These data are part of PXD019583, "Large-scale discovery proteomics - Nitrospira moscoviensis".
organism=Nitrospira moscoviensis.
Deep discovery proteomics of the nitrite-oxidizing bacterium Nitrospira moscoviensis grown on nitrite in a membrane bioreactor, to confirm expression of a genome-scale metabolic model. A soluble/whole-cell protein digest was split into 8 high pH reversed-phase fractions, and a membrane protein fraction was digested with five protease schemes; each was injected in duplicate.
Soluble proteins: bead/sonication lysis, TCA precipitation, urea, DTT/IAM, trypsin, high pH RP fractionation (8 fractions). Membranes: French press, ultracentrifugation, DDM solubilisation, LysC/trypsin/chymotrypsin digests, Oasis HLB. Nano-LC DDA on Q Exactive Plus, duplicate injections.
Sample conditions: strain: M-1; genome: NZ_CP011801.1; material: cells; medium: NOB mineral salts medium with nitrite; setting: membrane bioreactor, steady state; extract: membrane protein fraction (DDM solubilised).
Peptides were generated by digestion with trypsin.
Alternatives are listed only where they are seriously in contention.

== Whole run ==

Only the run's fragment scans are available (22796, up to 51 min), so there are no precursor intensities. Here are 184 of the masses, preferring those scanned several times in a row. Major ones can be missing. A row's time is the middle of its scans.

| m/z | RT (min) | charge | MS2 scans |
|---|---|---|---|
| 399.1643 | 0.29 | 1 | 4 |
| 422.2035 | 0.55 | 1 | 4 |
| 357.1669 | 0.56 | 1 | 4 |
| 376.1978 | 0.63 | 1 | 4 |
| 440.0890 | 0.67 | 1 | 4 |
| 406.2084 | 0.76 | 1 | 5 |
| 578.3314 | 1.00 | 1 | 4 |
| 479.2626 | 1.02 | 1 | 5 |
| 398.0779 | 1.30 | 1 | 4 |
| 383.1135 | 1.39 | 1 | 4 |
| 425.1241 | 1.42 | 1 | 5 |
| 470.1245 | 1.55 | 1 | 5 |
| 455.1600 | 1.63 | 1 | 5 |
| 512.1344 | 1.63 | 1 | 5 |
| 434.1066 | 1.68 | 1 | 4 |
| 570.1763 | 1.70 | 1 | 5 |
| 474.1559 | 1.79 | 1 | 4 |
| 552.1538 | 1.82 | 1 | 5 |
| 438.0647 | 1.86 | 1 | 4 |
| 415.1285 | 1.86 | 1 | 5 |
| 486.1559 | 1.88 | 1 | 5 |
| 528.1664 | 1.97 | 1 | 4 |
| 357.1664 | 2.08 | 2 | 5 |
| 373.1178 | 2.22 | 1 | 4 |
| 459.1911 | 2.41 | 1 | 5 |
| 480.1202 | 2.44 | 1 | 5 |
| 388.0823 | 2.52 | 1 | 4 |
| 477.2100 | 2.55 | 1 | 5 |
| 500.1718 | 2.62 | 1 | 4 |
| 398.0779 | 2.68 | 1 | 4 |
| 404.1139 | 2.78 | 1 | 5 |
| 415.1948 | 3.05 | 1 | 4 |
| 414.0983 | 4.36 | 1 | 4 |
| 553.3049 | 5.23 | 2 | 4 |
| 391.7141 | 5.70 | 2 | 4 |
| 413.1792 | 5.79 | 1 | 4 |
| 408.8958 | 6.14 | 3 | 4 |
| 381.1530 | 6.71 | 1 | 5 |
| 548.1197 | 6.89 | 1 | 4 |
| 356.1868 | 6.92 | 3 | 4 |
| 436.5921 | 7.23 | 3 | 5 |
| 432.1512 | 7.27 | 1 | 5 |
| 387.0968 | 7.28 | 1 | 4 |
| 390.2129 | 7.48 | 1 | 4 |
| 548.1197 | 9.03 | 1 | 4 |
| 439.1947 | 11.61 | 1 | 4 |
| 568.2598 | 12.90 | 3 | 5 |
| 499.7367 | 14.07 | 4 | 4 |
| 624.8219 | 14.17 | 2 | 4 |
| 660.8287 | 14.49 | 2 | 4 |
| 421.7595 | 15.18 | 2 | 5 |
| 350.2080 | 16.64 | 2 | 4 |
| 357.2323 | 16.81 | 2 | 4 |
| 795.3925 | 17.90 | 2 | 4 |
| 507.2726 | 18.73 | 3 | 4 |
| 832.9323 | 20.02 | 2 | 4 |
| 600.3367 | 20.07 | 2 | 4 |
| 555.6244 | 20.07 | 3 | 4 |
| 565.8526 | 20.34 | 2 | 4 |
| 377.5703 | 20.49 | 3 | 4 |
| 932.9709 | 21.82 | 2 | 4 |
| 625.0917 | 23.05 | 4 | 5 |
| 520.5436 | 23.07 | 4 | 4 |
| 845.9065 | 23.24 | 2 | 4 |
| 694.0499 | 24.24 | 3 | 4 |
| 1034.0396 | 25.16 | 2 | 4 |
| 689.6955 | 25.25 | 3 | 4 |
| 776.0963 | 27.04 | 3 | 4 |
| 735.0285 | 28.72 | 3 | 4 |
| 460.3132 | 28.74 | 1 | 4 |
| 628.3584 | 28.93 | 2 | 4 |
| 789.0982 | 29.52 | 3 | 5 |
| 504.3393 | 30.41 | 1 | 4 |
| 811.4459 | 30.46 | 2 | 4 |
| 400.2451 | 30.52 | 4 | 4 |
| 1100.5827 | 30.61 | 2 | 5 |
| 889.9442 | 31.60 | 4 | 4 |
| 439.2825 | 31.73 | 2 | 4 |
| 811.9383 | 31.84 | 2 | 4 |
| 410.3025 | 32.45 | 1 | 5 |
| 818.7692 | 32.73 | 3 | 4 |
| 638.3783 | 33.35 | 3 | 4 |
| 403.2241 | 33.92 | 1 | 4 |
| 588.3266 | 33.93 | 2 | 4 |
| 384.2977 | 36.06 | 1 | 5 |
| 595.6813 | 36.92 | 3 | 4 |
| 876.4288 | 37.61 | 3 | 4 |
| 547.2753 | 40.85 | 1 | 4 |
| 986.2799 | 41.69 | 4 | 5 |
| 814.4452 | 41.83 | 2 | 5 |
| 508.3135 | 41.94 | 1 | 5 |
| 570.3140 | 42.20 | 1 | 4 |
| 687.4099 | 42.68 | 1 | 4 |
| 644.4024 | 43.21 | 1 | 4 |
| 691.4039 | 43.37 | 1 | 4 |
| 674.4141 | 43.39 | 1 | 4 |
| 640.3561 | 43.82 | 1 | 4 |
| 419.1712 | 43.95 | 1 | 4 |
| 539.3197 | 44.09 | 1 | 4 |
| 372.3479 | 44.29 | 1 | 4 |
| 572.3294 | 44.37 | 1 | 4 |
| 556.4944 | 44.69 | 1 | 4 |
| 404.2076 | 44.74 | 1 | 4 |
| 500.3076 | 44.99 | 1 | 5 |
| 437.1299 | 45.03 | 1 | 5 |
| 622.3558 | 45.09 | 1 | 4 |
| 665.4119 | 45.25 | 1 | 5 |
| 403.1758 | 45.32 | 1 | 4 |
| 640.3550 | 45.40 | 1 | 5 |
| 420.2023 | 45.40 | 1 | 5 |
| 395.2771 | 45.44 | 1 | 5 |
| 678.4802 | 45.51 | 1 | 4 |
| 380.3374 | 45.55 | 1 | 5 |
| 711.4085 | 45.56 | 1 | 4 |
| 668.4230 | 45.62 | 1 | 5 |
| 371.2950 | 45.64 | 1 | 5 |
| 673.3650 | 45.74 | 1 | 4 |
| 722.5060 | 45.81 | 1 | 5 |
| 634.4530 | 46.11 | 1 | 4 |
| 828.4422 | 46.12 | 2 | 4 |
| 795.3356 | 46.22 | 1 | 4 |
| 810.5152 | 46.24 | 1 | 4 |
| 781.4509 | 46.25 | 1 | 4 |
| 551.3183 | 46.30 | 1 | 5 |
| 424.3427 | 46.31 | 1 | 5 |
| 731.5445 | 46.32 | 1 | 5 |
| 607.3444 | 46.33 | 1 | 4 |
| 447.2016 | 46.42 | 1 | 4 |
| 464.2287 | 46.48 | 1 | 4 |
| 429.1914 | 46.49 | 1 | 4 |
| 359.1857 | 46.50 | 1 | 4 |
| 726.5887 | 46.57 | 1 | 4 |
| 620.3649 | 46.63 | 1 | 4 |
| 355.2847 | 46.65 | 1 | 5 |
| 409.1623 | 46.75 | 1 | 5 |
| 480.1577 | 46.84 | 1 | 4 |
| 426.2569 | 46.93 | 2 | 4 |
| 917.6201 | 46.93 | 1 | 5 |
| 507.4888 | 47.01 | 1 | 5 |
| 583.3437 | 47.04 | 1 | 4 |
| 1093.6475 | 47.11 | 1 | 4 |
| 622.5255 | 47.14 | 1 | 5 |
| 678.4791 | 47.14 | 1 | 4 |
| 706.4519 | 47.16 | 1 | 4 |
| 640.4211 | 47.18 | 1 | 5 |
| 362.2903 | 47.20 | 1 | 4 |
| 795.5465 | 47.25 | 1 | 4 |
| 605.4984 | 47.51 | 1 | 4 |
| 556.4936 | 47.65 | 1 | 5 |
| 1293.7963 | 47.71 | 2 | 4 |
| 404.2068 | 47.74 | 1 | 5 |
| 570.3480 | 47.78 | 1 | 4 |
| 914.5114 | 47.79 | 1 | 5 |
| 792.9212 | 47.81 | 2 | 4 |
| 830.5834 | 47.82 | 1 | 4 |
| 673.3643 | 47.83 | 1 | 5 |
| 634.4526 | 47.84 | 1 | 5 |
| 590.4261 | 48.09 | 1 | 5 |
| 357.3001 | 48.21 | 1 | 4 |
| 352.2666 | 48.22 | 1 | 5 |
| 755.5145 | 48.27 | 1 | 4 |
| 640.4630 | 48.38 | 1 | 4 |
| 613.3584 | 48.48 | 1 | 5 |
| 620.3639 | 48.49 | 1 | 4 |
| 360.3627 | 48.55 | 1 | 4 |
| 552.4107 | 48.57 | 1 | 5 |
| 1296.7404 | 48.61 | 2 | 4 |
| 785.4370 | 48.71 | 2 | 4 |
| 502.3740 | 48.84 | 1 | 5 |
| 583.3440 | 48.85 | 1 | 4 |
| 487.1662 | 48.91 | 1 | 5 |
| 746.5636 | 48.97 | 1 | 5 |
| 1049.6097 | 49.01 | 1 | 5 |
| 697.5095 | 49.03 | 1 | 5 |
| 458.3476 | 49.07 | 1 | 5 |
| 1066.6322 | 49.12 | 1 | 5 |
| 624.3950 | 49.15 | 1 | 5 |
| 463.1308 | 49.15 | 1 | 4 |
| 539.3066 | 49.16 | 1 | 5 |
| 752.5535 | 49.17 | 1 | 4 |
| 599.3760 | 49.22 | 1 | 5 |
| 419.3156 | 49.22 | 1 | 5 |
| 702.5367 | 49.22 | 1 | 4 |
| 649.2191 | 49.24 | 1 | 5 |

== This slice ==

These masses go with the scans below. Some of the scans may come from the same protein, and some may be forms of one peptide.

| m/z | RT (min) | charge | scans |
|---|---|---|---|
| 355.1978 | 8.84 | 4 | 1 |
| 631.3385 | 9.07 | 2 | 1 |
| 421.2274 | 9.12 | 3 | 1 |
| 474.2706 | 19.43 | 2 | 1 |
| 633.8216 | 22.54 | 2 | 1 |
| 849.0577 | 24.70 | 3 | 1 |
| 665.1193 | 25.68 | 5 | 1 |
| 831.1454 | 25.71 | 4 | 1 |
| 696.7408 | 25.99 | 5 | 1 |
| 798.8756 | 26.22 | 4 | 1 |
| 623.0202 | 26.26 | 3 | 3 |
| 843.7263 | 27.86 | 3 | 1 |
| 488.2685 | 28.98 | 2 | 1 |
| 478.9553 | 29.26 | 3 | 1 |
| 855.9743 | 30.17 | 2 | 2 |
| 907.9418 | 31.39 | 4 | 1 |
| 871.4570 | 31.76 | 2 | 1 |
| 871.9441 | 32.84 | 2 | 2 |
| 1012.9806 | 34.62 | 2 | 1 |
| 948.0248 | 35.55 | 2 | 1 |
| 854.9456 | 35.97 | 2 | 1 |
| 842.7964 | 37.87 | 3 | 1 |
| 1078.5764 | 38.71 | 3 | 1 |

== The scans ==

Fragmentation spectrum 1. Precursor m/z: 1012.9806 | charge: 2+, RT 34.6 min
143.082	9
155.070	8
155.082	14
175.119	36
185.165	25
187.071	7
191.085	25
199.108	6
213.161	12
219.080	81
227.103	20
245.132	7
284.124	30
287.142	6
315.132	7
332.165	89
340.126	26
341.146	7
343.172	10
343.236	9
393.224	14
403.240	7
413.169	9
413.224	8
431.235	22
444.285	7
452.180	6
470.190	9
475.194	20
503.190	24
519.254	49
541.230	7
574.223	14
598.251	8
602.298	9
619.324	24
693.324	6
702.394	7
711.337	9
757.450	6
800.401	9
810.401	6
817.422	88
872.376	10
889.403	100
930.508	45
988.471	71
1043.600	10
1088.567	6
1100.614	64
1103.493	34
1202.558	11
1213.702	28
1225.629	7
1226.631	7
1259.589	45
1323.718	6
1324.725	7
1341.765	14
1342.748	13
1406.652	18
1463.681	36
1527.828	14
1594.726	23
Assignment: SMLVMGFGVDVPTGDTNER - secure
Source protein: Transporter (NITMOv2_1616, A0A0K2GAS0)
Peak assignments: 175.119 -> y1 | 191.085 -> a2 | 199.108 -> internal PT | 219.080 -> b2 | 245.132 -> internal ML | 332.165 -> b3 | 403.240 -> a4 | 413.224 -> b4-H2O | 431.235 -> b4 | 519.254 -> y4 | 872.376 -> y8-NH3 | 889.403 -> y8 | 988.471 -> y9 | 1103.493 -> y10 | 1202.558 -> y11 | 1259.589 -> y12 | 1406.652 -> y13 | 1463.681 -> y14 | 1594.726 -> y15
Looks chimeric with: VIGPEGEQLGILPTPEAFR (2+, m/z 1012.05): 213.161 -> b2 | 393.224 -> y3 | 619.324 -> y5 | 810.401 -> b8 | 817.422 -> y7 | 930.508 -> y8 | 1100.614 -> y10 | 1213.702 -> y11 | 1527.828 -> y14

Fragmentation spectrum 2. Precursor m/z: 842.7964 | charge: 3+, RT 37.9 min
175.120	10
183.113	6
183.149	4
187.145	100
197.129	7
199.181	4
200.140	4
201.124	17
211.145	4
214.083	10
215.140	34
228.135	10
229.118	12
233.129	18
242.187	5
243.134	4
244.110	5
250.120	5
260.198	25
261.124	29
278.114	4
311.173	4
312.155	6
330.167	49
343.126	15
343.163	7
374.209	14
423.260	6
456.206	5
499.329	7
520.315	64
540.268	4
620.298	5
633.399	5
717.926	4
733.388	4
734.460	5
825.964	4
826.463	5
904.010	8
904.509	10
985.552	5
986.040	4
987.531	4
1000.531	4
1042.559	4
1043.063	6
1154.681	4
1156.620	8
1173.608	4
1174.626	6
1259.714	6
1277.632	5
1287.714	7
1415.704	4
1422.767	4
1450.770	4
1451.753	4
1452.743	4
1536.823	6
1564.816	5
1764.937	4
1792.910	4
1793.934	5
Assignment: TLDLNYGVTDRFGIQVTLPYLK - secure
Source protein: Transporter (NITMOv2_1616, A0A0K2GAS0)
Peak assignments: 183.113 -> internal VT-H2O | 183.149 -> internal LP-CO | 187.145 -> a2 | 197.129 -> b2-H2O | 200.140 -> internal LN-CO | 201.124 -> internal VT | 211.145 -> internal LP | 215.140 -> b2 | 228.135 -> internal LN | 229.118 -> internal LD | 233.129 -> internal PY-CO | 242.187 -> y2-H2O | 250.120 -> internal NY-CO | 260.198 -> y2 | 261.124 -> internal PY | 278.114 -> internal NY | 312.155 -> b3-H2O | 330.167 -> b3 | 343.163 -> internal DLN | 374.209 -> internal LPY | 423.260 -> y3 | 520.315 -> y4 | 540.268 -> b5-NH3 | 633.399 -> y5 | 717.926 -> y12²⁺ | 825.964 -> y14²⁺ | 826.463 -> y14²⁺ iso1 | 904.010 -> y16²⁺ | 904.509 -> y16²⁺ iso1 | 985.552 -> y17²⁺ | 1042.559 -> y18²⁺ | 1043.063 -> y18²⁺ iso1 | 1156.620 -> y20²⁺ | 1764.937 -> a16 | 1792.910 -> b16

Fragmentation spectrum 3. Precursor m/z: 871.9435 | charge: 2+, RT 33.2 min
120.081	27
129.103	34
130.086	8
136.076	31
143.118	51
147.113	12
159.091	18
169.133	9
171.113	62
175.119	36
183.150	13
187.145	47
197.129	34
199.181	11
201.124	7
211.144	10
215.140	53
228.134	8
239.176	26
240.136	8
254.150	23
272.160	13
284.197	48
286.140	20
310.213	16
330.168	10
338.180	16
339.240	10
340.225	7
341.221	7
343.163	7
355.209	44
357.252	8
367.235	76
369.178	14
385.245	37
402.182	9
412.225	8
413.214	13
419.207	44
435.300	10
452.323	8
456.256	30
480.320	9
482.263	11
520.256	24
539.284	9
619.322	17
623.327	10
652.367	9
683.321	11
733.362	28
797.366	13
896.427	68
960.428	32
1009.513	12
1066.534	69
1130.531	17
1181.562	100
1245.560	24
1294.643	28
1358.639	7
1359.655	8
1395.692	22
Assignment: GLLTIN[Deamidated]GIYNYTPM[Oxidation]R - secure
Source protein: Transporter (NITMOv2_1616, A0A0K2GAS0)
Peak assignments: 136.076 -> immonium Y | 143.118 -> a2 | 171.113 -> b2 | 175.119 -> y1 | 284.197 -> b3 | 286.140 -> internal IN[Deamidated]G | 330.168 -> internal TIN[Deamidated] | 355.209 -> y3-CH4SO | 357.252 -> a4 | 367.235 -> b4-H2O | 385.245 -> b4 | 402.182 -> y3-NH3 | 419.207 -> y3 | 456.256 -> y4-CH4SO | 480.320 -> b5-H2O | 520.256 -> y4 | 619.322 -> y5-CH4SO | 652.367 -> b7-H2O | 683.321 -> y5 | 733.362 -> y6-CH4SO | 797.366 -> y6 | 896.427 -> y7-CH4SO | 960.428 -> y7 | 1009.513 -> y8-CH4SO | 1066.534 -> y9-CH4SO | 1130.531 -> y9 | 1181.562 -> y10-CH4SO | 1245.560 -> y10 | 1294.643 -> y11-CH4SO | 1358.639 -> y11 | 1395.692 -> y12-CH4SO

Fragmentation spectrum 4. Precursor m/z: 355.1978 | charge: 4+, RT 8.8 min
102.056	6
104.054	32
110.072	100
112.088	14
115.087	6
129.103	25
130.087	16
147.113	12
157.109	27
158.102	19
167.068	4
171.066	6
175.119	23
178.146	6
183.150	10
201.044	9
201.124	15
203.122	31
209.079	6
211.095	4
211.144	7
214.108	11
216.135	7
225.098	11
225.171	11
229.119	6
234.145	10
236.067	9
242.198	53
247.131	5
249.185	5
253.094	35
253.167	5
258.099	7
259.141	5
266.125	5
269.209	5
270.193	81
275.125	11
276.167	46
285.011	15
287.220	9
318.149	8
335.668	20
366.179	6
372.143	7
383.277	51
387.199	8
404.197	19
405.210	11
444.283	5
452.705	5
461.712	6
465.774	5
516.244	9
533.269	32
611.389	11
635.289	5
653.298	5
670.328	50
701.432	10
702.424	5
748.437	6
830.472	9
Assignment: RLILDHHQETR - secure
Source protein: Transporter (NITMOv2_1616, A0A0K2GAS0)
Peak assignments: 102.056 -> immonium E | 110.072 -> immonium H | 112.088 -> immonium R-NH3 | 157.109 -> y1-H2O | 175.119 -> y1 | 201.124 -> internal LD-CO | 225.098 -> internal DH-CO | 229.119 -> internal LD | 242.198 -> a2 | 247.131 -> internal HH-CO | 253.094 -> internal DH | 253.167 -> b2-NH3 | 259.141 -> y2-NH3 | 266.125 -> internal HQ | 270.193 -> b2 | 275.125 -> internal HH | 276.167 -> y2 | 335.668 -> y5²⁺ | 366.179 -> internal LDH | 383.277 -> b3 | 387.199 -> y3-H2O | 404.197 -> y6²⁺ | 405.210 -> y3 | 452.705 -> y7-H2O²⁺ | 461.712 -> y7²⁺ | 516.244 -> y4-NH3 | 533.269 -> y4 | 611.389 -> b5 | 653.298 -> y5-NH3 | 670.328 -> y5

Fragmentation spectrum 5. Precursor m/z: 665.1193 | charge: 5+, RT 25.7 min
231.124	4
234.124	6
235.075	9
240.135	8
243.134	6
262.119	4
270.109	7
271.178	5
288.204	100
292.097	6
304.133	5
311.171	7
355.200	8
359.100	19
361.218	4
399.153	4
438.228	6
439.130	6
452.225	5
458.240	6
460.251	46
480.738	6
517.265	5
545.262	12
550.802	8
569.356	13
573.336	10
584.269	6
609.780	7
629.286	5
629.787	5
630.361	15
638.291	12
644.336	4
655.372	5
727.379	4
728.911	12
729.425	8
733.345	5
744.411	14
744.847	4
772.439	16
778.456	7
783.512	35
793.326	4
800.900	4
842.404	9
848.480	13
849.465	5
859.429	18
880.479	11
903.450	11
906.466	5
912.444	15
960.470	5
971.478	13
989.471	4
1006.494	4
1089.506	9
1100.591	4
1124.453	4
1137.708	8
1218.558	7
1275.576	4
Assignment: KHNHTDGLGEEGPN[Deamidated]GEGKPVNFFDNGIGDIR - uncertain; else KHNHTDGLGEEGPNGEGKPVN[Deamidated]FFDNGIGDIR - outside chance; else KHNHTDGLGEEGPNGEGKPVNFFDNGIGDIR at M+1 - outside chance
Deamidation and a 13C precursor both add about 1 Da.
Source protein: Transporter (NITMOv2_1616, A0A0K2GAS0)
Peak assignments (top candidate): 234.124 -> internal NF-CO | 262.119 -> internal NF | 270.109 -> internal GPN[Deamidated] | 271.178 -> y2-NH3 | 288.204 -> y2 | 311.171 -> internal PVN | 399.153 -> internal EGPN[Deamidated] | 452.225 -> b8²⁺ | 458.240 -> internal PVNF | 460.251 -> y4 | 480.738 -> b9²⁺ | 517.265 -> b4 | 545.262 -> b10²⁺ | 573.336 -> y5 | 584.269 -> internal PN[Deamidated]GEGK | 609.780 -> b11²⁺ | 629.286 -> b12-H2O²⁺ | 629.787 -> b12-NH3²⁺ | 630.361 -> y6 | 638.291 -> b12²⁺ | 727.379 -> y7-NH3 | 733.345 -> b6 | 744.411 -> y7 | 842.404 -> y8-NH3 | 859.429 -> y8 | 903.450 -> b8 | 960.470 -> b9 | 989.471 -> y9-NH3 | 1006.494 -> y9 | 1089.506 -> b10 | 1218.558 -> b11 | 1275.576 -> b12

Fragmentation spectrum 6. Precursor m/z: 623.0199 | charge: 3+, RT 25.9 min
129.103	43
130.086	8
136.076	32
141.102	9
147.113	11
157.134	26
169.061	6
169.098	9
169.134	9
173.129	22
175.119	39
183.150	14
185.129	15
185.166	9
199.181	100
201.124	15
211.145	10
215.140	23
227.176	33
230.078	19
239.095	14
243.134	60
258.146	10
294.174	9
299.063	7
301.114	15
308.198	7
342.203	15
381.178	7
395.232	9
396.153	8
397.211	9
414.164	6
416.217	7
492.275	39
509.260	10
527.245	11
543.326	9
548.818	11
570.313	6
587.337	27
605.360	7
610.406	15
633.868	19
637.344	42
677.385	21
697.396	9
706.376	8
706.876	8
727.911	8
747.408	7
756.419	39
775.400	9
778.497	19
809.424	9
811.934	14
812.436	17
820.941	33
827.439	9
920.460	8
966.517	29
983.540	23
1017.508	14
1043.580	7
Assignment: LLEGTSGIIPAIDQAGRR - secure
Source protein: Transporter (NITMOv2_1616, A0A0K2GAS0)
Peak assignments: 141.102 -> internal PA-CO | 157.134 -> internal AI-CO | 169.098 -> internal PA | 175.119 -> y1 | 183.150 -> internal IP-CO | 185.129 -> internal AI | 199.181 -> a2 | 211.145 -> internal IP | 215.140 -> internal LE-CO | 227.176 -> b2 | 243.134 -> internal LE | 258.146 -> internal SGI | 294.174 -> y5²⁺ | 395.232 -> b4-H2O | 397.211 -> internal PAID | 492.275 -> y9²⁺ | 548.818 -> y10²⁺ | 570.313 -> y5-NH3 | 587.337 -> y5 | 605.360 -> y11²⁺ | 633.868 -> y12²⁺ | 677.385 -> y13²⁺ | 727.911 -> y14²⁺ | 747.408 -> y15-H2O²⁺ | 756.419 -> y15²⁺ | 811.934 -> y16-H2O²⁺ | 812.436 -> y16-H2O²⁺ iso1 | 820.941 -> y16²⁺ | 966.517 -> y9-NH3 | 983.540 -> y9

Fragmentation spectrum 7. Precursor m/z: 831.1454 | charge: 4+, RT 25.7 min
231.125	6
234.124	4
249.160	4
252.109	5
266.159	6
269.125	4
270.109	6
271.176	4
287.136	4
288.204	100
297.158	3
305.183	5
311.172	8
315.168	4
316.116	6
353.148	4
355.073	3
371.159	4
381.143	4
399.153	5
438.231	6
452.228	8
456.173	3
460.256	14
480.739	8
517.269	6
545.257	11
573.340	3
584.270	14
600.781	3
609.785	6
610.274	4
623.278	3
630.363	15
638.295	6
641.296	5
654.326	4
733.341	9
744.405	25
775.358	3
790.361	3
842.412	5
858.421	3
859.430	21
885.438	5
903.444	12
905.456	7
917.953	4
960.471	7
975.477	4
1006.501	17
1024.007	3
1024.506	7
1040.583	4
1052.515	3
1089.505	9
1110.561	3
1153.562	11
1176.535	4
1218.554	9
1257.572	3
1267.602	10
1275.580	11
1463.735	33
Assignment: KHNHTDGLGEEGPN[Deamidated]GEGKPVNFFDNGIGDIR - probable
Source protein: Transporter (NITMOv2_1616, A0A0K2GAS0)
Peak assignments: 252.109 -> internal HN | 266.159 -> b2 | 270.109 -> internal GPN[Deamidated] | 271.176 -> y2-NH3 | 288.204 -> y2 | 297.158 -> internal EGK-H2O | 311.172 -> internal PVN | 315.168 -> internal EGK | 316.116 -> internal GEE | 399.153 -> internal EGPN[Deamidated] | 452.228 -> b8²⁺ | 456.173 -> internal PN[Deamidated]GEG | 460.256 -> y4 | 480.739 -> b9²⁺ | 517.269 -> b4 | 545.257 -> b10²⁺ | 573.340 -> y5 | 584.270 -> internal PN[Deamidated]GEGK | 600.781 -> b11-H2O²⁺ | 609.785 -> b11²⁺ | 630.363 -> y6 | 638.295 -> b12²⁺ | 733.341 -> b6 | 744.405 -> y7 | 790.361 -> b7 | 842.412 -> y8-NH3 | 859.430 -> y8 | 885.438 -> b8-H2O | 903.444 -> b8 | 917.953 -> y17²⁺ | 960.471 -> b9 | 975.477 -> y18²⁺ | 1006.501 -> y9 | 1024.007 -> y19²⁺ | 1024.506 -> y19²⁺ iso1 | 1052.515 -> y20²⁺ | 1089.505 -> b10 | 1153.562 -> y10 | 1218.554 -> b11 | 1257.572 -> b12-H2O | 1267.602 -> y11 | 1275.580 -> b12 | 1463.735 -> y13

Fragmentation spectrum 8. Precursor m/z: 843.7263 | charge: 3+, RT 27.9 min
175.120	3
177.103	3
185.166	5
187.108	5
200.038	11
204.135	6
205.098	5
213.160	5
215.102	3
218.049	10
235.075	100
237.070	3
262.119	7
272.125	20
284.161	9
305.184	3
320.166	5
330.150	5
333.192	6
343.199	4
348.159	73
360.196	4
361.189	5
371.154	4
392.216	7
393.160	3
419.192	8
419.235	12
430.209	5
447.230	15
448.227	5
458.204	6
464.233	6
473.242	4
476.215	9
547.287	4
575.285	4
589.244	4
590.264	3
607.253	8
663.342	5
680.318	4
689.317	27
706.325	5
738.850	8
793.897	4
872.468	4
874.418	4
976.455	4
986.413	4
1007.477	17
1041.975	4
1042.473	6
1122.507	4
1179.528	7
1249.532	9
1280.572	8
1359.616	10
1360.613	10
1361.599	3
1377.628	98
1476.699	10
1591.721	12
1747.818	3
Assignment: SM[Oxidation]LVMGFGVDVPTGDTNERDSTGK - secure
Source protein: Transporter (NITMOv2_1616, A0A0K2GAS0)
Peak assignments: 177.103 -> internal GF-CO | 185.166 -> internal LV-CO | 187.108 -> y2-NH3 | 204.135 -> y2 | 205.098 -> internal GF | 213.160 -> internal LV | 215.102 -> internal VD | 235.075 -> b2 | 262.119 -> internal GFG | 272.125 -> internal GVD | 284.161 -> b3-CH4SO | 305.184 -> y3 | 320.166 -> a3 | 330.150 -> b3-H2O | 348.159 -> b3 | 360.196 -> internal M[Oxidation]LV | 361.189 -> internal GFGV | 392.216 -> y4 | 393.160 -> internal MGFG | 419.192 -> internal FGVD | 419.235 -> a4 | 447.230 -> b4 | 590.264 -> y11²⁺ | 663.342 -> y6 | 680.318 -> y13-H2O²⁺ | 689.317 -> y13²⁺ | 738.850 -> y14²⁺ | 874.418 -> y17²⁺ | 976.455 -> y19²⁺ | 1007.477 -> y9 | 1041.975 -> y20²⁺ | 1042.473 -> y20²⁺ iso1 | 1122.507 -> y10 | 1179.528 -> y11 | 1280.572 -> y12 | 1359.616 -> y13-H2O | 1360.613 -> y13-NH3 | 1377.628 -> y13 | 1476.699 -> y14 | 1591.721 -> y15 | 1747.818 -> y17

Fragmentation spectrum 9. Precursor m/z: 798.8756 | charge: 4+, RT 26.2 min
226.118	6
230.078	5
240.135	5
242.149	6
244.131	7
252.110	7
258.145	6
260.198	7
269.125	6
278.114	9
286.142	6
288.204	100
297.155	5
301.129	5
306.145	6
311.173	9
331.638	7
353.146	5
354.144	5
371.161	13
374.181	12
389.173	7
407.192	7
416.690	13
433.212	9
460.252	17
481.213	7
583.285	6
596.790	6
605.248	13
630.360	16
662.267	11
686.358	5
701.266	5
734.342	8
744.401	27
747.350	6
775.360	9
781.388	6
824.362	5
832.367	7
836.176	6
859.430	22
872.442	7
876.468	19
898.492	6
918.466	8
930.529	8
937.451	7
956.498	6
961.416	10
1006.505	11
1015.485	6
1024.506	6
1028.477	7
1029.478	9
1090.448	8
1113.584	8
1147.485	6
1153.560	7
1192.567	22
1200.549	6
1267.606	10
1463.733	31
Compared with scan 7, this peptide measures about 129.08 Da lighter. Recurring here: that scan's y4, y6, y7, y8, y9, y10, y11 and y13.
Assignment: HNHTDGLGEEGPNGEGKPVNFFDNGIGDIR - secure
Source protein: Transporter (NITMOv2_1616, A0A0K2GAS0)
Peak assignments: 230.078 -> internal DN | 252.110 -> b2 | 269.125 -> internal GPN | 286.142 -> internal DGL | 288.204 -> y2 | 311.173 -> internal PVN | 331.638 -> b6²⁺ | 354.144 -> internal HTD | 371.161 -> b3-H2O | 389.173 -> b3 | 416.690 -> b8²⁺ | 460.252 -> y4 | 481.213 -> b9²⁺ | 583.285 -> internal PNGEGK | 605.248 -> b5 | 630.360 -> y6 | 662.267 -> b6 | 744.401 -> y7 | 775.360 -> b7 | 832.367 -> b8 | 859.430 -> y8 | 961.416 -> b9 | 1006.505 -> y9 | 1090.448 -> b10 | 1147.485 -> b11 | 1153.560 -> y10 | 1267.606 -> y11 | 1463.733 -> y13

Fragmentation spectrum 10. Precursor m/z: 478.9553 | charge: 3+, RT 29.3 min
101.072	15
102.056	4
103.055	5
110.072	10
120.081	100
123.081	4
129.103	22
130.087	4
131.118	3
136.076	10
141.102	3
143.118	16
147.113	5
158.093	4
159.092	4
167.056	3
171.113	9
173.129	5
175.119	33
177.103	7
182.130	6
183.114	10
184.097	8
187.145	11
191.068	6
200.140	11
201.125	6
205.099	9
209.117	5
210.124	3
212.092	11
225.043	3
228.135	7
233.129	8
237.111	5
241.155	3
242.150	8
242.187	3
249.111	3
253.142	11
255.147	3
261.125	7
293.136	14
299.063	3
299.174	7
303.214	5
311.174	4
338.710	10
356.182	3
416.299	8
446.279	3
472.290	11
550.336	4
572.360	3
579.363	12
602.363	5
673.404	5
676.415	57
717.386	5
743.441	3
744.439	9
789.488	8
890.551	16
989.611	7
Assignment: FGIQVTLPYLKR - secure
Source protein: Transporter (NITMOv2_1616, A0A0K2GAS0)
Peak assignments: 101.072 -> immonium Q | 120.081 -> immonium F | 136.076 -> immonium Y | 143.118 -> internal GI-CO | 158.093 -> y1-NH3 | 171.113 -> internal GI | 173.129 -> internal VT-CO | 175.119 -> y1 | 177.103 -> a2 | 183.114 -> internal VT-H2O | 200.140 -> y3-NH3²⁺ | 201.125 -> internal VT | 205.099 -> b2 | 228.135 -> internal QV | 233.129 -> internal PY-CO | 242.150 -> internal IQ | 242.187 -> internal LK | 261.125 -> internal PY | 299.174 -> internal GIQ | 303.214 -> y2 | 338.710 -> y5²⁺ | 416.299 -> y3 | 550.336 -> y9-H2O²⁺ | 579.363 -> y4 | 676.415 -> y5 | 789.488 -> y6 | 890.551 -> y7 | 989.611 -> y8

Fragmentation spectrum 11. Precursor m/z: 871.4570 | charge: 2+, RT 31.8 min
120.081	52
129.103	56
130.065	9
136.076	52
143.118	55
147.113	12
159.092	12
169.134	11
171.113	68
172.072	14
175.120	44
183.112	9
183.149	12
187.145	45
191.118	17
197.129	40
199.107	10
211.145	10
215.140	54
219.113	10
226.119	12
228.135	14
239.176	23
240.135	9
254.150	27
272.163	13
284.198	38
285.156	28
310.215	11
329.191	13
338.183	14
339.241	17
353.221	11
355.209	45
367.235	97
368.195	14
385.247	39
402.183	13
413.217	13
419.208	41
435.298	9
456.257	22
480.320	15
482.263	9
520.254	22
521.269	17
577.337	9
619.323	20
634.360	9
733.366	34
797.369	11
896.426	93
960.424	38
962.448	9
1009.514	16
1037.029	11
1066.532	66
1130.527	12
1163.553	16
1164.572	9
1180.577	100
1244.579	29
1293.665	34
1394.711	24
Relative to scan 3, the neutral mass is about 0.97 Da lighter. Shared peaks include scan 3's b3, b4, y1, y3, y4, y6, y7 and y9. Shifted by that mass: scan 3's y10 to 1244.579.
Assignment: GLLTINGIYNYTPM[Oxidation]R - secure
Source protein: Transporter (NITMOv2_1616, A0A0K2GAS0)
Peak assignments: 136.076 -> immonium Y | 143.118 -> a2 | 171.113 -> b2 | 175.120 -> y1 | 284.198 -> b3 | 285.156 -> internal ING | 355.209 -> y3-CH4SO | 367.235 -> b4-H2O | 385.247 -> b4 | 402.183 -> y3-NH3 | 419.208 -> y3 | 456.257 -> y4-CH4SO | 480.320 -> b5-H2O | 520.254 -> y4 | 619.323 -> y5-CH4SO | 733.366 -> y6-CH4SO | 797.369 -> y6 | 896.426 -> y7-CH4SO | 960.424 -> y7 | 1009.514 -> y8-CH4SO | 1066.532 -> y9-CH4SO | 1130.527 -> y9 | 1180.577 -> y10-CH4SO | 1244.579 -> y10 | 1293.665 -> y11-CH4SO | 1394.711 -> y12-CH4SO

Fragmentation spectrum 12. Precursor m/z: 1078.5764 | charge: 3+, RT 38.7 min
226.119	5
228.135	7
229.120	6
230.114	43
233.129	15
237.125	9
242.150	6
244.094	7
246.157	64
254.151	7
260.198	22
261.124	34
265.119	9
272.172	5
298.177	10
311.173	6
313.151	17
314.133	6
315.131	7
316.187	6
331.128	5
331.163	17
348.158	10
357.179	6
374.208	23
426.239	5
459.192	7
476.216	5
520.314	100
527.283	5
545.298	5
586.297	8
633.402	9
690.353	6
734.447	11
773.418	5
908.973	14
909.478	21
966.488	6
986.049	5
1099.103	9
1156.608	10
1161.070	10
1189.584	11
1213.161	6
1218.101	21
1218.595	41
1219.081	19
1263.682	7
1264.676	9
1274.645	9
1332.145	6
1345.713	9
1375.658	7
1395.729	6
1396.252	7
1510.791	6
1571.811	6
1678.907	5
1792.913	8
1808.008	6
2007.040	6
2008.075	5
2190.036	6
Against scan 2, the neutral mass is about 707.34 Da heavier. The peaks in common include that scan's y2, y4, y5 and y20²⁺.
Assignment: TITQTYTLDLNYGVTDRFGIQVTLPYLK - probable
Source protein: Transporter (NITMOv2_1616, A0A0K2GAS0)
Peak assignments: 260.198 -> y2 | 298.177 -> b3-H2O | 313.151 -> internal TQT-H2O | 316.187 -> b3 | 331.163 -> internal TQT | 374.208 -> internal LPY | 426.239 -> b4-H2O | 520.314 -> y4 | 527.283 -> b5-H2O | 545.298 -> b5 | 633.402 -> y5 | 690.353 -> b6-H2O | 734.447 -> y6 | 1099.103 -> y19²⁺ | 1156.608 -> y20²⁺ | 1213.161 -> y21²⁺ | 1263.682 -> y22²⁺ | 1395.729 -> y24²⁺

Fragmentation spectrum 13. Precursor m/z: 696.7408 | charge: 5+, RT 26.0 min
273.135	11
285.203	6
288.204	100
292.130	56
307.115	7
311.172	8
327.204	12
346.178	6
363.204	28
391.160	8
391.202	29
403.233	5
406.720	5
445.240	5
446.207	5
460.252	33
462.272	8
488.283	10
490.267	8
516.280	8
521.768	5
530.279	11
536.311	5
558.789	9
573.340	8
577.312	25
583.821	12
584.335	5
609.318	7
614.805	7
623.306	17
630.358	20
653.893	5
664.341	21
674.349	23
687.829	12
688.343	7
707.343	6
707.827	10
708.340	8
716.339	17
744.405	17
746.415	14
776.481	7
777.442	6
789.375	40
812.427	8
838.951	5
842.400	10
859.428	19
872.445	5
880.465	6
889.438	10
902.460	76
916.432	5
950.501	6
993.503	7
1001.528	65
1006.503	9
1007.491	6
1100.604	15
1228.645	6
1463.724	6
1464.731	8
Assignment: RKHNHTDGLGEEGPN[Deamidated]GEGKPVNFFDNGIGDIR at M+2 - uncertain; else RKHNHTDGLGEEGPNGEGKPVN[Deamidated]FFDNGIGDIR at M+2 - outside chance; else RKHNHTDGLGEEGPNGEGKPVNFFDNGIGDIR at M+3 - outside chance
Deamidation and a 13C precursor both add about 1 Da.
Source protein: Transporter (NITMOv2_1616, A0A0K2GAS0)
Peak assignments (top candidate): 285.203 -> b2 | 288.204 -> y2 | 311.172 -> internal PVN | 403.233 -> y3 | 460.252 -> y4 | 521.768 -> b9-NH3²⁺ | 530.279 -> b9²⁺ | 536.311 -> b4 | 558.789 -> b10²⁺ | 573.340 -> y5 | 614.805 -> b11-NH3²⁺ | 623.306 -> b11²⁺ | 630.358 -> y6 | 687.829 -> b12²⁺ | 707.343 -> b13-H2O²⁺ | 707.827 -> b13-NH3²⁺ | 716.339 -> b13²⁺ | 744.405 -> y7 | 842.400 -> y8-NH3 | 859.428 -> y8 | 889.438 -> b7 | 1006.503 -> y9 | 1463.724 -> y13 | 1464.731 -> y13 iso1

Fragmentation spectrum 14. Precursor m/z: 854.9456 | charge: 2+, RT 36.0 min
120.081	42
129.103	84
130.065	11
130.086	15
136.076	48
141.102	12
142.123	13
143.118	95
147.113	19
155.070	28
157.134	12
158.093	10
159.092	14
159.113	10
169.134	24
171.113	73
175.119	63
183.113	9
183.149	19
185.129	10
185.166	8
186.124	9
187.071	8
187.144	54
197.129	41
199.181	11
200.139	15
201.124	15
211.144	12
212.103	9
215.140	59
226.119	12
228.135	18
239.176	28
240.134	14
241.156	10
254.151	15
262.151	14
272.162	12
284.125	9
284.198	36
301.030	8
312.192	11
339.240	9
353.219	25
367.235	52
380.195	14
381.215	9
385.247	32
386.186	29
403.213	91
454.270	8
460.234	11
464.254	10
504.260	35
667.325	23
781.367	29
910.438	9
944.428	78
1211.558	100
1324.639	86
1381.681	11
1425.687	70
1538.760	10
Relative to scan 11, the neutral mass is about 33.02 Da lighter. Shared peaks include scan 11's b2, b3, b4 and y1. Shifted by that mass: that scan's y10 to 1211.558.
Assignment: GLLTIN[Ammonia-loss]GIYNYTPMR - favoured
Source protein: Transporter (NITMOv2_1616, A0A0K2GAS0), if the peptide is right
Peak assignments: 136.076 -> immonium Y | 143.118 -> a2 | 158.093 -> y1-NH3 | 171.113 -> b2 | 175.119 -> y1 | 187.144 -> internal LT-CO | 197.129 -> internal LT-H2O | 215.140 -> internal LT | 284.198 -> b3 | 367.235 -> b4-H2O | 381.215 -> internal IN[Ammonia-loss]GI | 385.247 -> b4 | 386.186 -> y3-NH3 | 403.213 -> y3 | 504.260 -> y4 | 667.325 -> y5 | 781.367 -> y6 | 944.428 -> y7 | 1211.558 -> y10 | 1324.639 -> y11 | 1425.687 -> y12 | 1538.760 -> y13

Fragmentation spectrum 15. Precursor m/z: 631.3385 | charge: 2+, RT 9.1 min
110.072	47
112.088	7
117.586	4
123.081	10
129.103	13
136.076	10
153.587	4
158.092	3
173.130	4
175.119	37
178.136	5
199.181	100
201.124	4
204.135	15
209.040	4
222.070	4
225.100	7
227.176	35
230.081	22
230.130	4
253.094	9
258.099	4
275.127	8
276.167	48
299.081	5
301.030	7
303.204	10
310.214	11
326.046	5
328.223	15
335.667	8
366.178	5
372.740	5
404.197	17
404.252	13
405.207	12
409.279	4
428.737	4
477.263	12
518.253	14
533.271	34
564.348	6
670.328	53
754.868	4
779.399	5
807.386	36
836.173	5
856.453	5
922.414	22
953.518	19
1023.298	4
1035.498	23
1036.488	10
Against scan 4, the neutral mass is about 156.10 Da lighter. Recurring here: scan 4's y1, y2, y3, y4, y5, y5²⁺ and y6²⁺. Moved by the same mass: scan 4's b3 to 227.176 (b2 here).
Assignment: LILDHHQETR - secure
Source protein: Transporter (NITMOv2_1616, A0A0K2GAS0)
Peak assignments: 110.072 -> immonium H | 112.088 -> immonium R-NH3 | 158.092 -> y1-NH3 | 175.119 -> y1 | 199.181 -> a2 | 225.100 -> internal DH-CO | 227.176 -> b2 | 253.094 -> internal DH | 275.127 -> internal HH | 276.167 -> y2 | 335.667 -> y5²⁺ | 366.178 -> internal LDH | 404.197 -> y6²⁺ | 405.207 -> y3 | 518.253 -> y8²⁺ | 533.271 -> y4 | 670.328 -> y5 | 807.386 -> y6 | 922.414 -> y7 | 1035.498 -> y8

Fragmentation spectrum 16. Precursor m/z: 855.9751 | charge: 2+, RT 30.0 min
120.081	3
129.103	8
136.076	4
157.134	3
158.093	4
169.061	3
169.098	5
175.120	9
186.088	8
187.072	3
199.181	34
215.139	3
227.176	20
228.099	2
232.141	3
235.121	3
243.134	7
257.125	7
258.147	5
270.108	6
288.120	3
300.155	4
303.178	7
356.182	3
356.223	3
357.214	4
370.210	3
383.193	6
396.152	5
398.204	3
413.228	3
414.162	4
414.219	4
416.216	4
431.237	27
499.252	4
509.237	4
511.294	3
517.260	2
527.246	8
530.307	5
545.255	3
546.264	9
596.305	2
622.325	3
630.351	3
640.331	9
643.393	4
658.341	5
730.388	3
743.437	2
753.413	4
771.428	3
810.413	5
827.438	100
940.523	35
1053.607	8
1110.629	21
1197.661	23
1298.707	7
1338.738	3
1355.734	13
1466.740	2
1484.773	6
Relative to scan 6, the neutral mass is about 156.10 Da lighter. Shared peaks include scan 6's b2 and y1. Shifted by that mass, divided by the ion's charge: scan 6's y5 to 431.237 (y4 here), y9 to 827.438 (y8 here), y9²⁺ to 414.219 (y8²⁺ here).
Assignment: LLEGTSGIIPAIDQAGR - secure
Source protein: Transporter (NITMOv2_1616, A0A0K2GAS0)
Peak assignments: 158.093 -> y1-NH3 | 169.061 -> internal EG-H2O | 169.098 -> internal PA | 175.120 -> y1 | 187.072 -> internal EG | 199.181 -> a2 | 215.139 -> internal LE-CO | 227.176 -> b2 | 232.141 -> y2 | 243.134 -> internal LE | 257.125 -> internal QAG | 258.147 -> internal SGI | 270.108 -> internal EGT-H2O | 288.120 -> internal EGT | 300.155 -> internal LEG | 303.178 -> y3 | 356.223 -> b3 | 413.228 -> y4-H2O | 414.219 -> y8²⁺ | 431.237 -> y4 | 546.264 -> y5 | 596.305 -> internal PAIDQA | 630.351 -> a7 | 640.331 -> b7-H2O | 658.341 -> b7 | 730.388 -> y7 | 753.413 -> b8-H2O | 771.428 -> b8 | 810.413 -> y8-NH3 | 827.438 -> y8 | 940.523 -> y9 | 1053.607 -> y10 | 1110.629 -> y11 | 1197.661 -> y12 | 1298.707 -> y13 | 1355.734 -> y14 | 1484.773 -> y15

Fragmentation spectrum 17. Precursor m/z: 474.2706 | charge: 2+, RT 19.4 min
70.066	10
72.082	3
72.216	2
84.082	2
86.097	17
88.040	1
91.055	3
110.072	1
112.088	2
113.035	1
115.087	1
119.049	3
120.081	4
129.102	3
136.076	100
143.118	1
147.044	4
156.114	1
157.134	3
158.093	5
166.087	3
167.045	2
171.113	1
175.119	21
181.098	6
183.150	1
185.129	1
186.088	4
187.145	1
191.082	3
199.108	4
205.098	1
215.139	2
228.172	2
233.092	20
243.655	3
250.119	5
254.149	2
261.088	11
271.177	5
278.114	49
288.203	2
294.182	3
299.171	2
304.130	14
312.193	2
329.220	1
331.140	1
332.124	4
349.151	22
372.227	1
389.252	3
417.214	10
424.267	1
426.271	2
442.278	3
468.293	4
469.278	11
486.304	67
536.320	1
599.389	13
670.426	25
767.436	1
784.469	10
Assignment: YNALPTLR - secure
Source protein: Transporter (NITMOv2_1616, A0A0K2GAS0)
Peak assignments: 70.066 -> immonium P | 86.097 -> immonium L/I | 112.088 -> immonium R-NH3 | 136.076 -> immonium Y | 157.134 -> internal AL-CO | 158.093 -> y1-NH3 | 171.113 -> internal PT-CO | 175.119 -> y1 | 181.098 -> internal PT-H2O | 185.129 -> internal AL | 186.088 -> internal NA | 187.145 -> internal TL-CO | 199.108 -> internal PT | 215.139 -> internal TL | 243.655 -> y4²⁺ | 250.119 -> a2 | 261.088 -> b2-NH3 | 271.177 -> y2-NH3 | 278.114 -> b2 | 288.203 -> y2 | 294.182 -> internal LPT-H2O | 299.171 -> internal NAL | 312.193 -> internal LPT | 331.140 -> b3-H2O | 332.124 -> b3-NH3 | 349.151 -> b3 | 372.227 -> y3-NH3 | 389.252 -> y3 | 468.293 -> y4-H2O | 469.278 -> y4-NH3 | 486.304 -> y4 | 599.389 -> y5 | 670.426 -> y6 | 767.436 -> y7-NH3 | 784.469 -> y7

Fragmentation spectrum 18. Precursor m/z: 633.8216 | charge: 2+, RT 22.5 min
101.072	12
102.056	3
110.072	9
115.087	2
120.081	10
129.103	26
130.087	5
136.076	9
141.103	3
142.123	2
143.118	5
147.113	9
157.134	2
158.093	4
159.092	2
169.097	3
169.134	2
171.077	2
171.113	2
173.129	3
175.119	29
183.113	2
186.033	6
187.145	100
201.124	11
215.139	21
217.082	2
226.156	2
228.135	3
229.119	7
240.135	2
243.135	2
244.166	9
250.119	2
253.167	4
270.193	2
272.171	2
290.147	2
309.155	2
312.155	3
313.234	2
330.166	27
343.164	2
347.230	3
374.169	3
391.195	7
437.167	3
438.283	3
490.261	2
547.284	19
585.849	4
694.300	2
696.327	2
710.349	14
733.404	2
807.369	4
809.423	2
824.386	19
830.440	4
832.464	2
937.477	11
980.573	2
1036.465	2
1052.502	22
Assignment: TLDLNYGVTDR - secure
Source protein: Transporter (NITMOv2_1616, A0A0K2GAS0)
Peak assignments: 136.076 -> immonium Y | 158.093 -> y1-NH3 | 173.129 -> internal VT-CO | 175.119 -> y1 | 183.113 -> internal VT-H2O | 187.145 -> a2 | 201.124 -> internal VT | 215.139 -> b2 | 217.082 -> internal TD | 228.135 -> internal LN | 229.119 -> internal LD | 290.147 -> y2 | 312.155 -> b3-H2O | 330.166 -> b3 | 343.164 -> internal DLN | 374.169 -> y3-NH3 | 391.195 -> y3 | 490.261 -> y4 | 547.284 -> y5 | 710.349 -> y6 | 807.369 -> y7-NH3 | 824.386 -> y7 | 937.477 -> y8 | 1052.502 -> y9

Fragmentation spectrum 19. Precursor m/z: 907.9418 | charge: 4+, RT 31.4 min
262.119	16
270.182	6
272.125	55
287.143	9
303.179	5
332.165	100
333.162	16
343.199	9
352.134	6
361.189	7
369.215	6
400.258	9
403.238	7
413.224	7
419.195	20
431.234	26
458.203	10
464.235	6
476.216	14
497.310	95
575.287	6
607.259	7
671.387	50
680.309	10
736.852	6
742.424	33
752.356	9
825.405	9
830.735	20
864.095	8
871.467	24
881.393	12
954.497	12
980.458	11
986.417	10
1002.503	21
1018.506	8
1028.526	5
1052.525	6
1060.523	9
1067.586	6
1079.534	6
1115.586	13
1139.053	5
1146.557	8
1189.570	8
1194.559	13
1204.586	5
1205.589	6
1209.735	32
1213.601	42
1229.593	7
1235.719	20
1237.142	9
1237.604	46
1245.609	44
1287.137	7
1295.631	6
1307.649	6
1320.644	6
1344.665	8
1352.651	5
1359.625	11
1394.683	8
Assignment: SMLVM[Oxidation]GFGVDVPTGDTNERDSTGKIMEAPTQLGR at M+3 - probable; else SMLVMGFGVDVPTGDTNERDSTGKIM[Oxidation]EAPTQLGR at M+3 - outside chance
Same sequence; the site is what is uncertain.
Source protein: Transporter (NITMOv2_1616, A0A0K2GAS0)
Peak assignments (top candidate): 262.119 -> internal GFG | 272.125 -> internal GVD | 332.165 -> b3 | 343.199 -> internal TQL | 352.134 -> internal M[Oxidation]GF | 361.189 -> internal GFGV | 400.258 -> internal TGKI | 403.238 -> a4 | 413.224 -> b4-H2O | 419.195 -> internal FGVD | 431.234 -> b4 | 671.387 -> y6 | 742.424 -> y7 | 825.405 -> y23³⁺ | 871.467 -> y8 | 1002.503 -> y9 | 1052.525 -> y19²⁺ | 1115.586 -> y10 | 1237.604 -> y23²⁺ | 1287.137 -> y24²⁺ | 1344.665 -> y25²⁺

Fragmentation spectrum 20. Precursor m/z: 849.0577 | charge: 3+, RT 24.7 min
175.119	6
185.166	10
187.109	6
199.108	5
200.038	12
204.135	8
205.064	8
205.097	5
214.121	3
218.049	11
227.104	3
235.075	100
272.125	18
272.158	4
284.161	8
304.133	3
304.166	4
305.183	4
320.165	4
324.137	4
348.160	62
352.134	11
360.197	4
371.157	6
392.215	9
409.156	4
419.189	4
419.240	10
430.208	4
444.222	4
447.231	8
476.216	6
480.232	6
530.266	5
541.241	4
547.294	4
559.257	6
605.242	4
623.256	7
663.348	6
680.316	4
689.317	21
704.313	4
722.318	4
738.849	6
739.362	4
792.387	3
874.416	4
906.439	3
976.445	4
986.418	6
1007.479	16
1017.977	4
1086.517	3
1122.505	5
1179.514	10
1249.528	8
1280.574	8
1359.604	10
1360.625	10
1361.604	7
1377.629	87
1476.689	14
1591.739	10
Relative to scan 8, this peptide measures about 15.99 Da heavier. Shared peaks include scan 8's y9, y10, y12, y13, y13²⁺, y14, y14²⁺ and y17²⁺.
Assignment: SM[Oxidation]LVM[Oxidation]GFGVDVPTGDTNERDSTGK - secure
Source protein: Transporter (NITMOv2_1616, A0A0K2GAS0)
Peak assignments: 187.109 -> y2-NH3 | 199.108 -> internal PT | 204.135 -> y2 | 205.064 -> internal M[Oxidation]G | 205.097 -> internal GF | 235.075 -> b2 | 272.125 -> internal GVD | 284.161 -> b3-CH4SO | 304.133 -> internal VM[Oxidation]G | 304.166 -> internal FGV | 305.183 -> y3 | 320.165 -> a3 | 348.160 -> b3 | 352.134 -> internal M[Oxidation]GF | 360.197 -> internal M[Oxidation]LV | 371.157 -> internal PTGD | 392.215 -> y4 | 409.156 -> internal M[Oxidation]GFG | 447.231 -> b4 | 530.266 -> b5-CH4SO | 663.348 -> y6 | 680.316 -> y13-H2O²⁺ | 689.317 -> y13²⁺ | 738.849 -> y14²⁺ | 792.387 -> y7 | 874.416 -> y17²⁺ | 1007.479 -> y9 | 1122.505 -> y10 | 1280.574 -> y12 | 1377.629 -> y13 | 1476.689 -> y14

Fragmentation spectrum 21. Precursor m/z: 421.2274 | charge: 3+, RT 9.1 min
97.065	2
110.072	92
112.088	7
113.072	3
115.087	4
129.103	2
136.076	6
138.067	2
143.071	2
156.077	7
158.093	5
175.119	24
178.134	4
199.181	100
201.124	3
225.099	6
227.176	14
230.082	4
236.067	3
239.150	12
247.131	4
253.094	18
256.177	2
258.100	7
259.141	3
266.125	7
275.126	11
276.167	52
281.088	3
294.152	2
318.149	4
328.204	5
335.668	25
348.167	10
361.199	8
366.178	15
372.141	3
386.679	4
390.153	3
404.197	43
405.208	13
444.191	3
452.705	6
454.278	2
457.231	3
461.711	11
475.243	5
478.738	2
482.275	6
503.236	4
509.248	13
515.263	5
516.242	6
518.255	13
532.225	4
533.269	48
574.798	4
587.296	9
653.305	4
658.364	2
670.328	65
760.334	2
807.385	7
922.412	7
Same neutral mass as scan 15, in a different charge state and at about the same time. The peaks in common include scan 15's y3, y4, y5, y5²⁺, y6, y6²⁺, y7 and y8²⁺.
Assignment: LILDHHQETR - secure
Source protein: Transporter (NITMOv2_1616, A0A0K2GAS0)
Peak assignments: 110.072 -> immonium H | 112.088 -> immonium R-NH3 | 158.093 -> y1-NH3 | 175.119 -> y1 | 199.181 -> a2 | 225.099 -> internal DH-CO | 227.176 -> b2 | 247.131 -> internal HH-CO | 253.094 -> internal DH | 259.141 -> y2-NH3 | 266.125 -> internal HQ | 275.126 -> internal HH | 276.167 -> y2 | 335.668 -> y5²⁺ | 366.178 -> internal LDH | 390.153 -> internal DHH | 404.197 -> y6²⁺ | 405.208 -> y3 | 452.705 -> y7-H2O²⁺ | 461.711 -> y7²⁺ | 503.236 -> internal LDHH | 509.248 -> y8-H2O²⁺ | 515.263 -> y4-H2O | 516.242 -> y4-NH3 | 518.255 -> y8²⁺ | 532.225 -> internal HHQE | 533.269 -> y4 | 574.798 -> y9²⁺ | 653.305 -> y5-NH3 | 670.328 -> y5 | 807.385 -> y6 | 922.412 -> y7

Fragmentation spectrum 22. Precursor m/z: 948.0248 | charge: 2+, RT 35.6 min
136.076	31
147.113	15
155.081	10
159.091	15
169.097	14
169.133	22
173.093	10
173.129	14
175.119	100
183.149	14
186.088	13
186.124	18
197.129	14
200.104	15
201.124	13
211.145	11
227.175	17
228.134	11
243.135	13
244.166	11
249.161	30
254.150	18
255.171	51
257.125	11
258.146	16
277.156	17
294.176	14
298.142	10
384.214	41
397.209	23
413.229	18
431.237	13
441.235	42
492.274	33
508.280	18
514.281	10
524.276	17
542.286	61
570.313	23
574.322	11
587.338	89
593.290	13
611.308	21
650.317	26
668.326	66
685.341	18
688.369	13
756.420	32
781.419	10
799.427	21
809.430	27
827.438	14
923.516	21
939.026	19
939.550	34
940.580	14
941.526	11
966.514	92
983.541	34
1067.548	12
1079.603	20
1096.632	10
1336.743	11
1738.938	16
Assignment: [Formyl]-LLEGTSGIIPAIDQAGRR - uncertain
Source protein: Transporter (NITMOv2_1616, A0A0K2GAS0), if the peptide is right
Peak assignments: 169.097 -> internal PA | 175.119 -> y1 | 183.149 -> internal IP-CO | 200.104 -> internal QA | 211.145 -> internal IP | 227.175 -> a2 | 243.135 -> internal LE | 255.171 -> b2 | 257.125 -> internal QAG | 258.146 -> internal SGI | 384.214 -> b3 | 397.209 -> internal PAID | 413.229 -> internal QAGR | 441.235 -> b4 | 492.274 -> y9²⁺ | 524.276 -> b5-H2O | 542.286 -> b5 | 570.313 -> y5-NH3 | 587.338 -> y5 | 611.308 -> b6-H2O | 668.326 -> b7-H2O | 685.341 -> y6-NH3 | 756.420 -> y15²⁺ | 799.427 -> b8 | 939.026 -> prec-H2O²⁺ | 966.514 -> y9-NH3 | 983.541 -> y9 | 1079.603 -> y10-NH3 | 1096.632 -> y10 | 1336.743 -> y13-NH3

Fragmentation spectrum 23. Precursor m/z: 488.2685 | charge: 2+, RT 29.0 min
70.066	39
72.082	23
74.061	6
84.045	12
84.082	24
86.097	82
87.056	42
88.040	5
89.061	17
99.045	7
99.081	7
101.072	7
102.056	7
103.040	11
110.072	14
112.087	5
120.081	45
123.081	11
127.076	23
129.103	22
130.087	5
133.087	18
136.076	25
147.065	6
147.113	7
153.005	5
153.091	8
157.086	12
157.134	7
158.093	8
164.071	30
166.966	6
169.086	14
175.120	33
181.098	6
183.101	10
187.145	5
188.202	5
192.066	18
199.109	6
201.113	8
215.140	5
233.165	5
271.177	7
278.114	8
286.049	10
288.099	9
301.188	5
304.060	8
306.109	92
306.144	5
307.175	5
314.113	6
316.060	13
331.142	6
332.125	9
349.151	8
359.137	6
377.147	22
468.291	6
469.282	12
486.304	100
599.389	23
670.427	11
Relative to scan 17, the neutral mass is about 28.00 Da heavier. Recurring here: scan 17's y1, y4, y5 and y6. Moved by the same mass: that scan's b2 to 306.109, b3 to 377.147.
Assignment: [Formyl]-YNALPTLR - probable
Source protein: Transporter (NITMOv2_1616, A0A0K2GAS0)
Peak assignments: 70.066 -> immonium P | 74.061 -> immonium T | 86.097 -> immonium L/I | 87.056 -> immonium N | 112.087 -> immonium R-NH3 | 136.076 -> immonium Y | 158.093 -> y1-NH3 | 164.071 -> a1 | 175.120 -> y1 | 181.098 -> internal PT-H2O | 187.145 -> internal TL-CO | 192.066 -> b1 | 199.109 -> internal PT | 215.140 -> internal TL | 271.177 -> y2-NH3 | 278.114 -> a2 | 288.099 -> b2-H2O | 306.109 -> b2 | 349.151 -> a3 | 359.137 -> b3-H2O | 377.147 -> b3 | 468.291 -> y4-H2O | 469.282 -> y4-NH3 | 486.304 -> y4 | 599.389 -> y5 | 670.427 -> y6

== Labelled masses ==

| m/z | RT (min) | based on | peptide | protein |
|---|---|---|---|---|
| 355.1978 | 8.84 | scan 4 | RLILDHHQETR | Transporter (A0A0K2GAS0) |
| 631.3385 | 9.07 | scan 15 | LILDHHQETR | Transporter (A0A0K2GAS0) |
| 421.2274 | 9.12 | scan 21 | LILDHHQETR | Transporter (A0A0K2GAS0) |
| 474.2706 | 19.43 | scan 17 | YNALPTLR | Transporter (A0A0K2GAS0) |
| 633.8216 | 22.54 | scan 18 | TLDLNYGVTDR | Transporter (A0A0K2GAS0) |
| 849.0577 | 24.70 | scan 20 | SM[Oxidation]LVM[Oxidation]GFGVDVPTGDTNERDSTGK | Transporter (A0A0K2GAS0) |
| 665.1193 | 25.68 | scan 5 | KHNHTDGLGEEGPN[Deamidated]GEGKPVNFFDNGIGDIR (uncertain) | Transporter (A0A0K2GAS0) |
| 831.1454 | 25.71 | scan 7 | KHNHTDGLGEEGPN[Deamidated]GEGKPVNFFDNGIGDIR | Transporter (A0A0K2GAS0) |
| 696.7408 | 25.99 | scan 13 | RKHNHTDGLGEEGPN[Deamidated]GEGKPVNFFDNGIGDIR at M+2 (uncertain) | Transporter (A0A0K2GAS0) |
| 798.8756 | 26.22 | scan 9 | HNHTDGLGEEGPNGEGKPVNFFDNGIGDIR | Transporter (A0A0K2GAS0) |
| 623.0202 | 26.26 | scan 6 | LLEGTSGIIPAIDQAGRR | Transporter (A0A0K2GAS0) |
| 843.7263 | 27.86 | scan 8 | SM[Oxidation]LVMGFGVDVPTGDTNERDSTGK | Transporter (A0A0K2GAS0) |
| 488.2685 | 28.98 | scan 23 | [Formyl]-YNALPTLR | Transporter (A0A0K2GAS0) |
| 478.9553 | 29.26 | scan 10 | FGIQVTLPYLKR | Transporter (A0A0K2GAS0) |
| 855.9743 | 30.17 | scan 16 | LLEGTSGIIPAIDQAGR | Transporter (A0A0K2GAS0) |
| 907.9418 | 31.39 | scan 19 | SMLVM[Oxidation]GFGVDVPTGDTNERDSTGKIMEAPTQLGR at M+3 (site uncertain) | Transporter (A0A0K2GAS0) |
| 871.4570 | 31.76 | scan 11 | GLLTINGIYNYTPM[Oxidation]R | Transporter (A0A0K2GAS0) |
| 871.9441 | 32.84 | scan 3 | GLLTIN[Deamidated]GIYNYTPM[Oxidation]R | Transporter (A0A0K2GAS0) |
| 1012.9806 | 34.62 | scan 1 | SMLVMGFGVDVPTGDTNER | Transporter (A0A0K2GAS0) |
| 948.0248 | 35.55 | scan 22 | [Formyl]-LLEGTSGIIPAIDQAGRR (only a guess) | Transporter (A0A0K2GAS0), if the peptide is right |
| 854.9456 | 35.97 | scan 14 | GLLTIN[Ammonia-loss]GIYNYTPMR (uncertain) | Transporter (A0A0K2GAS0), if the peptide is right |
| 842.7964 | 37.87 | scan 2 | TLDLNYGVTDRFGIQVTLPYLK | Transporter (A0A0K2GAS0) |
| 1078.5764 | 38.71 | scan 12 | TITQTYTLDLNYGVTDRFGIQVTLPYLK | Transporter (A0A0K2GAS0) |

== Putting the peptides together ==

- Scans 1, 2, 3, 4, 5, 6, 7, 8, 9, 10, 11, 12, 13, 15, 16, 17, 18, 19, 20, 21 and 23: 16 peptides of Transporter (NITMOv2_1616, A0A0K2GAS0). These scans cover residues 48-150 and 155-196 of its 361 residues. Scans 14 and 22 may belong here too.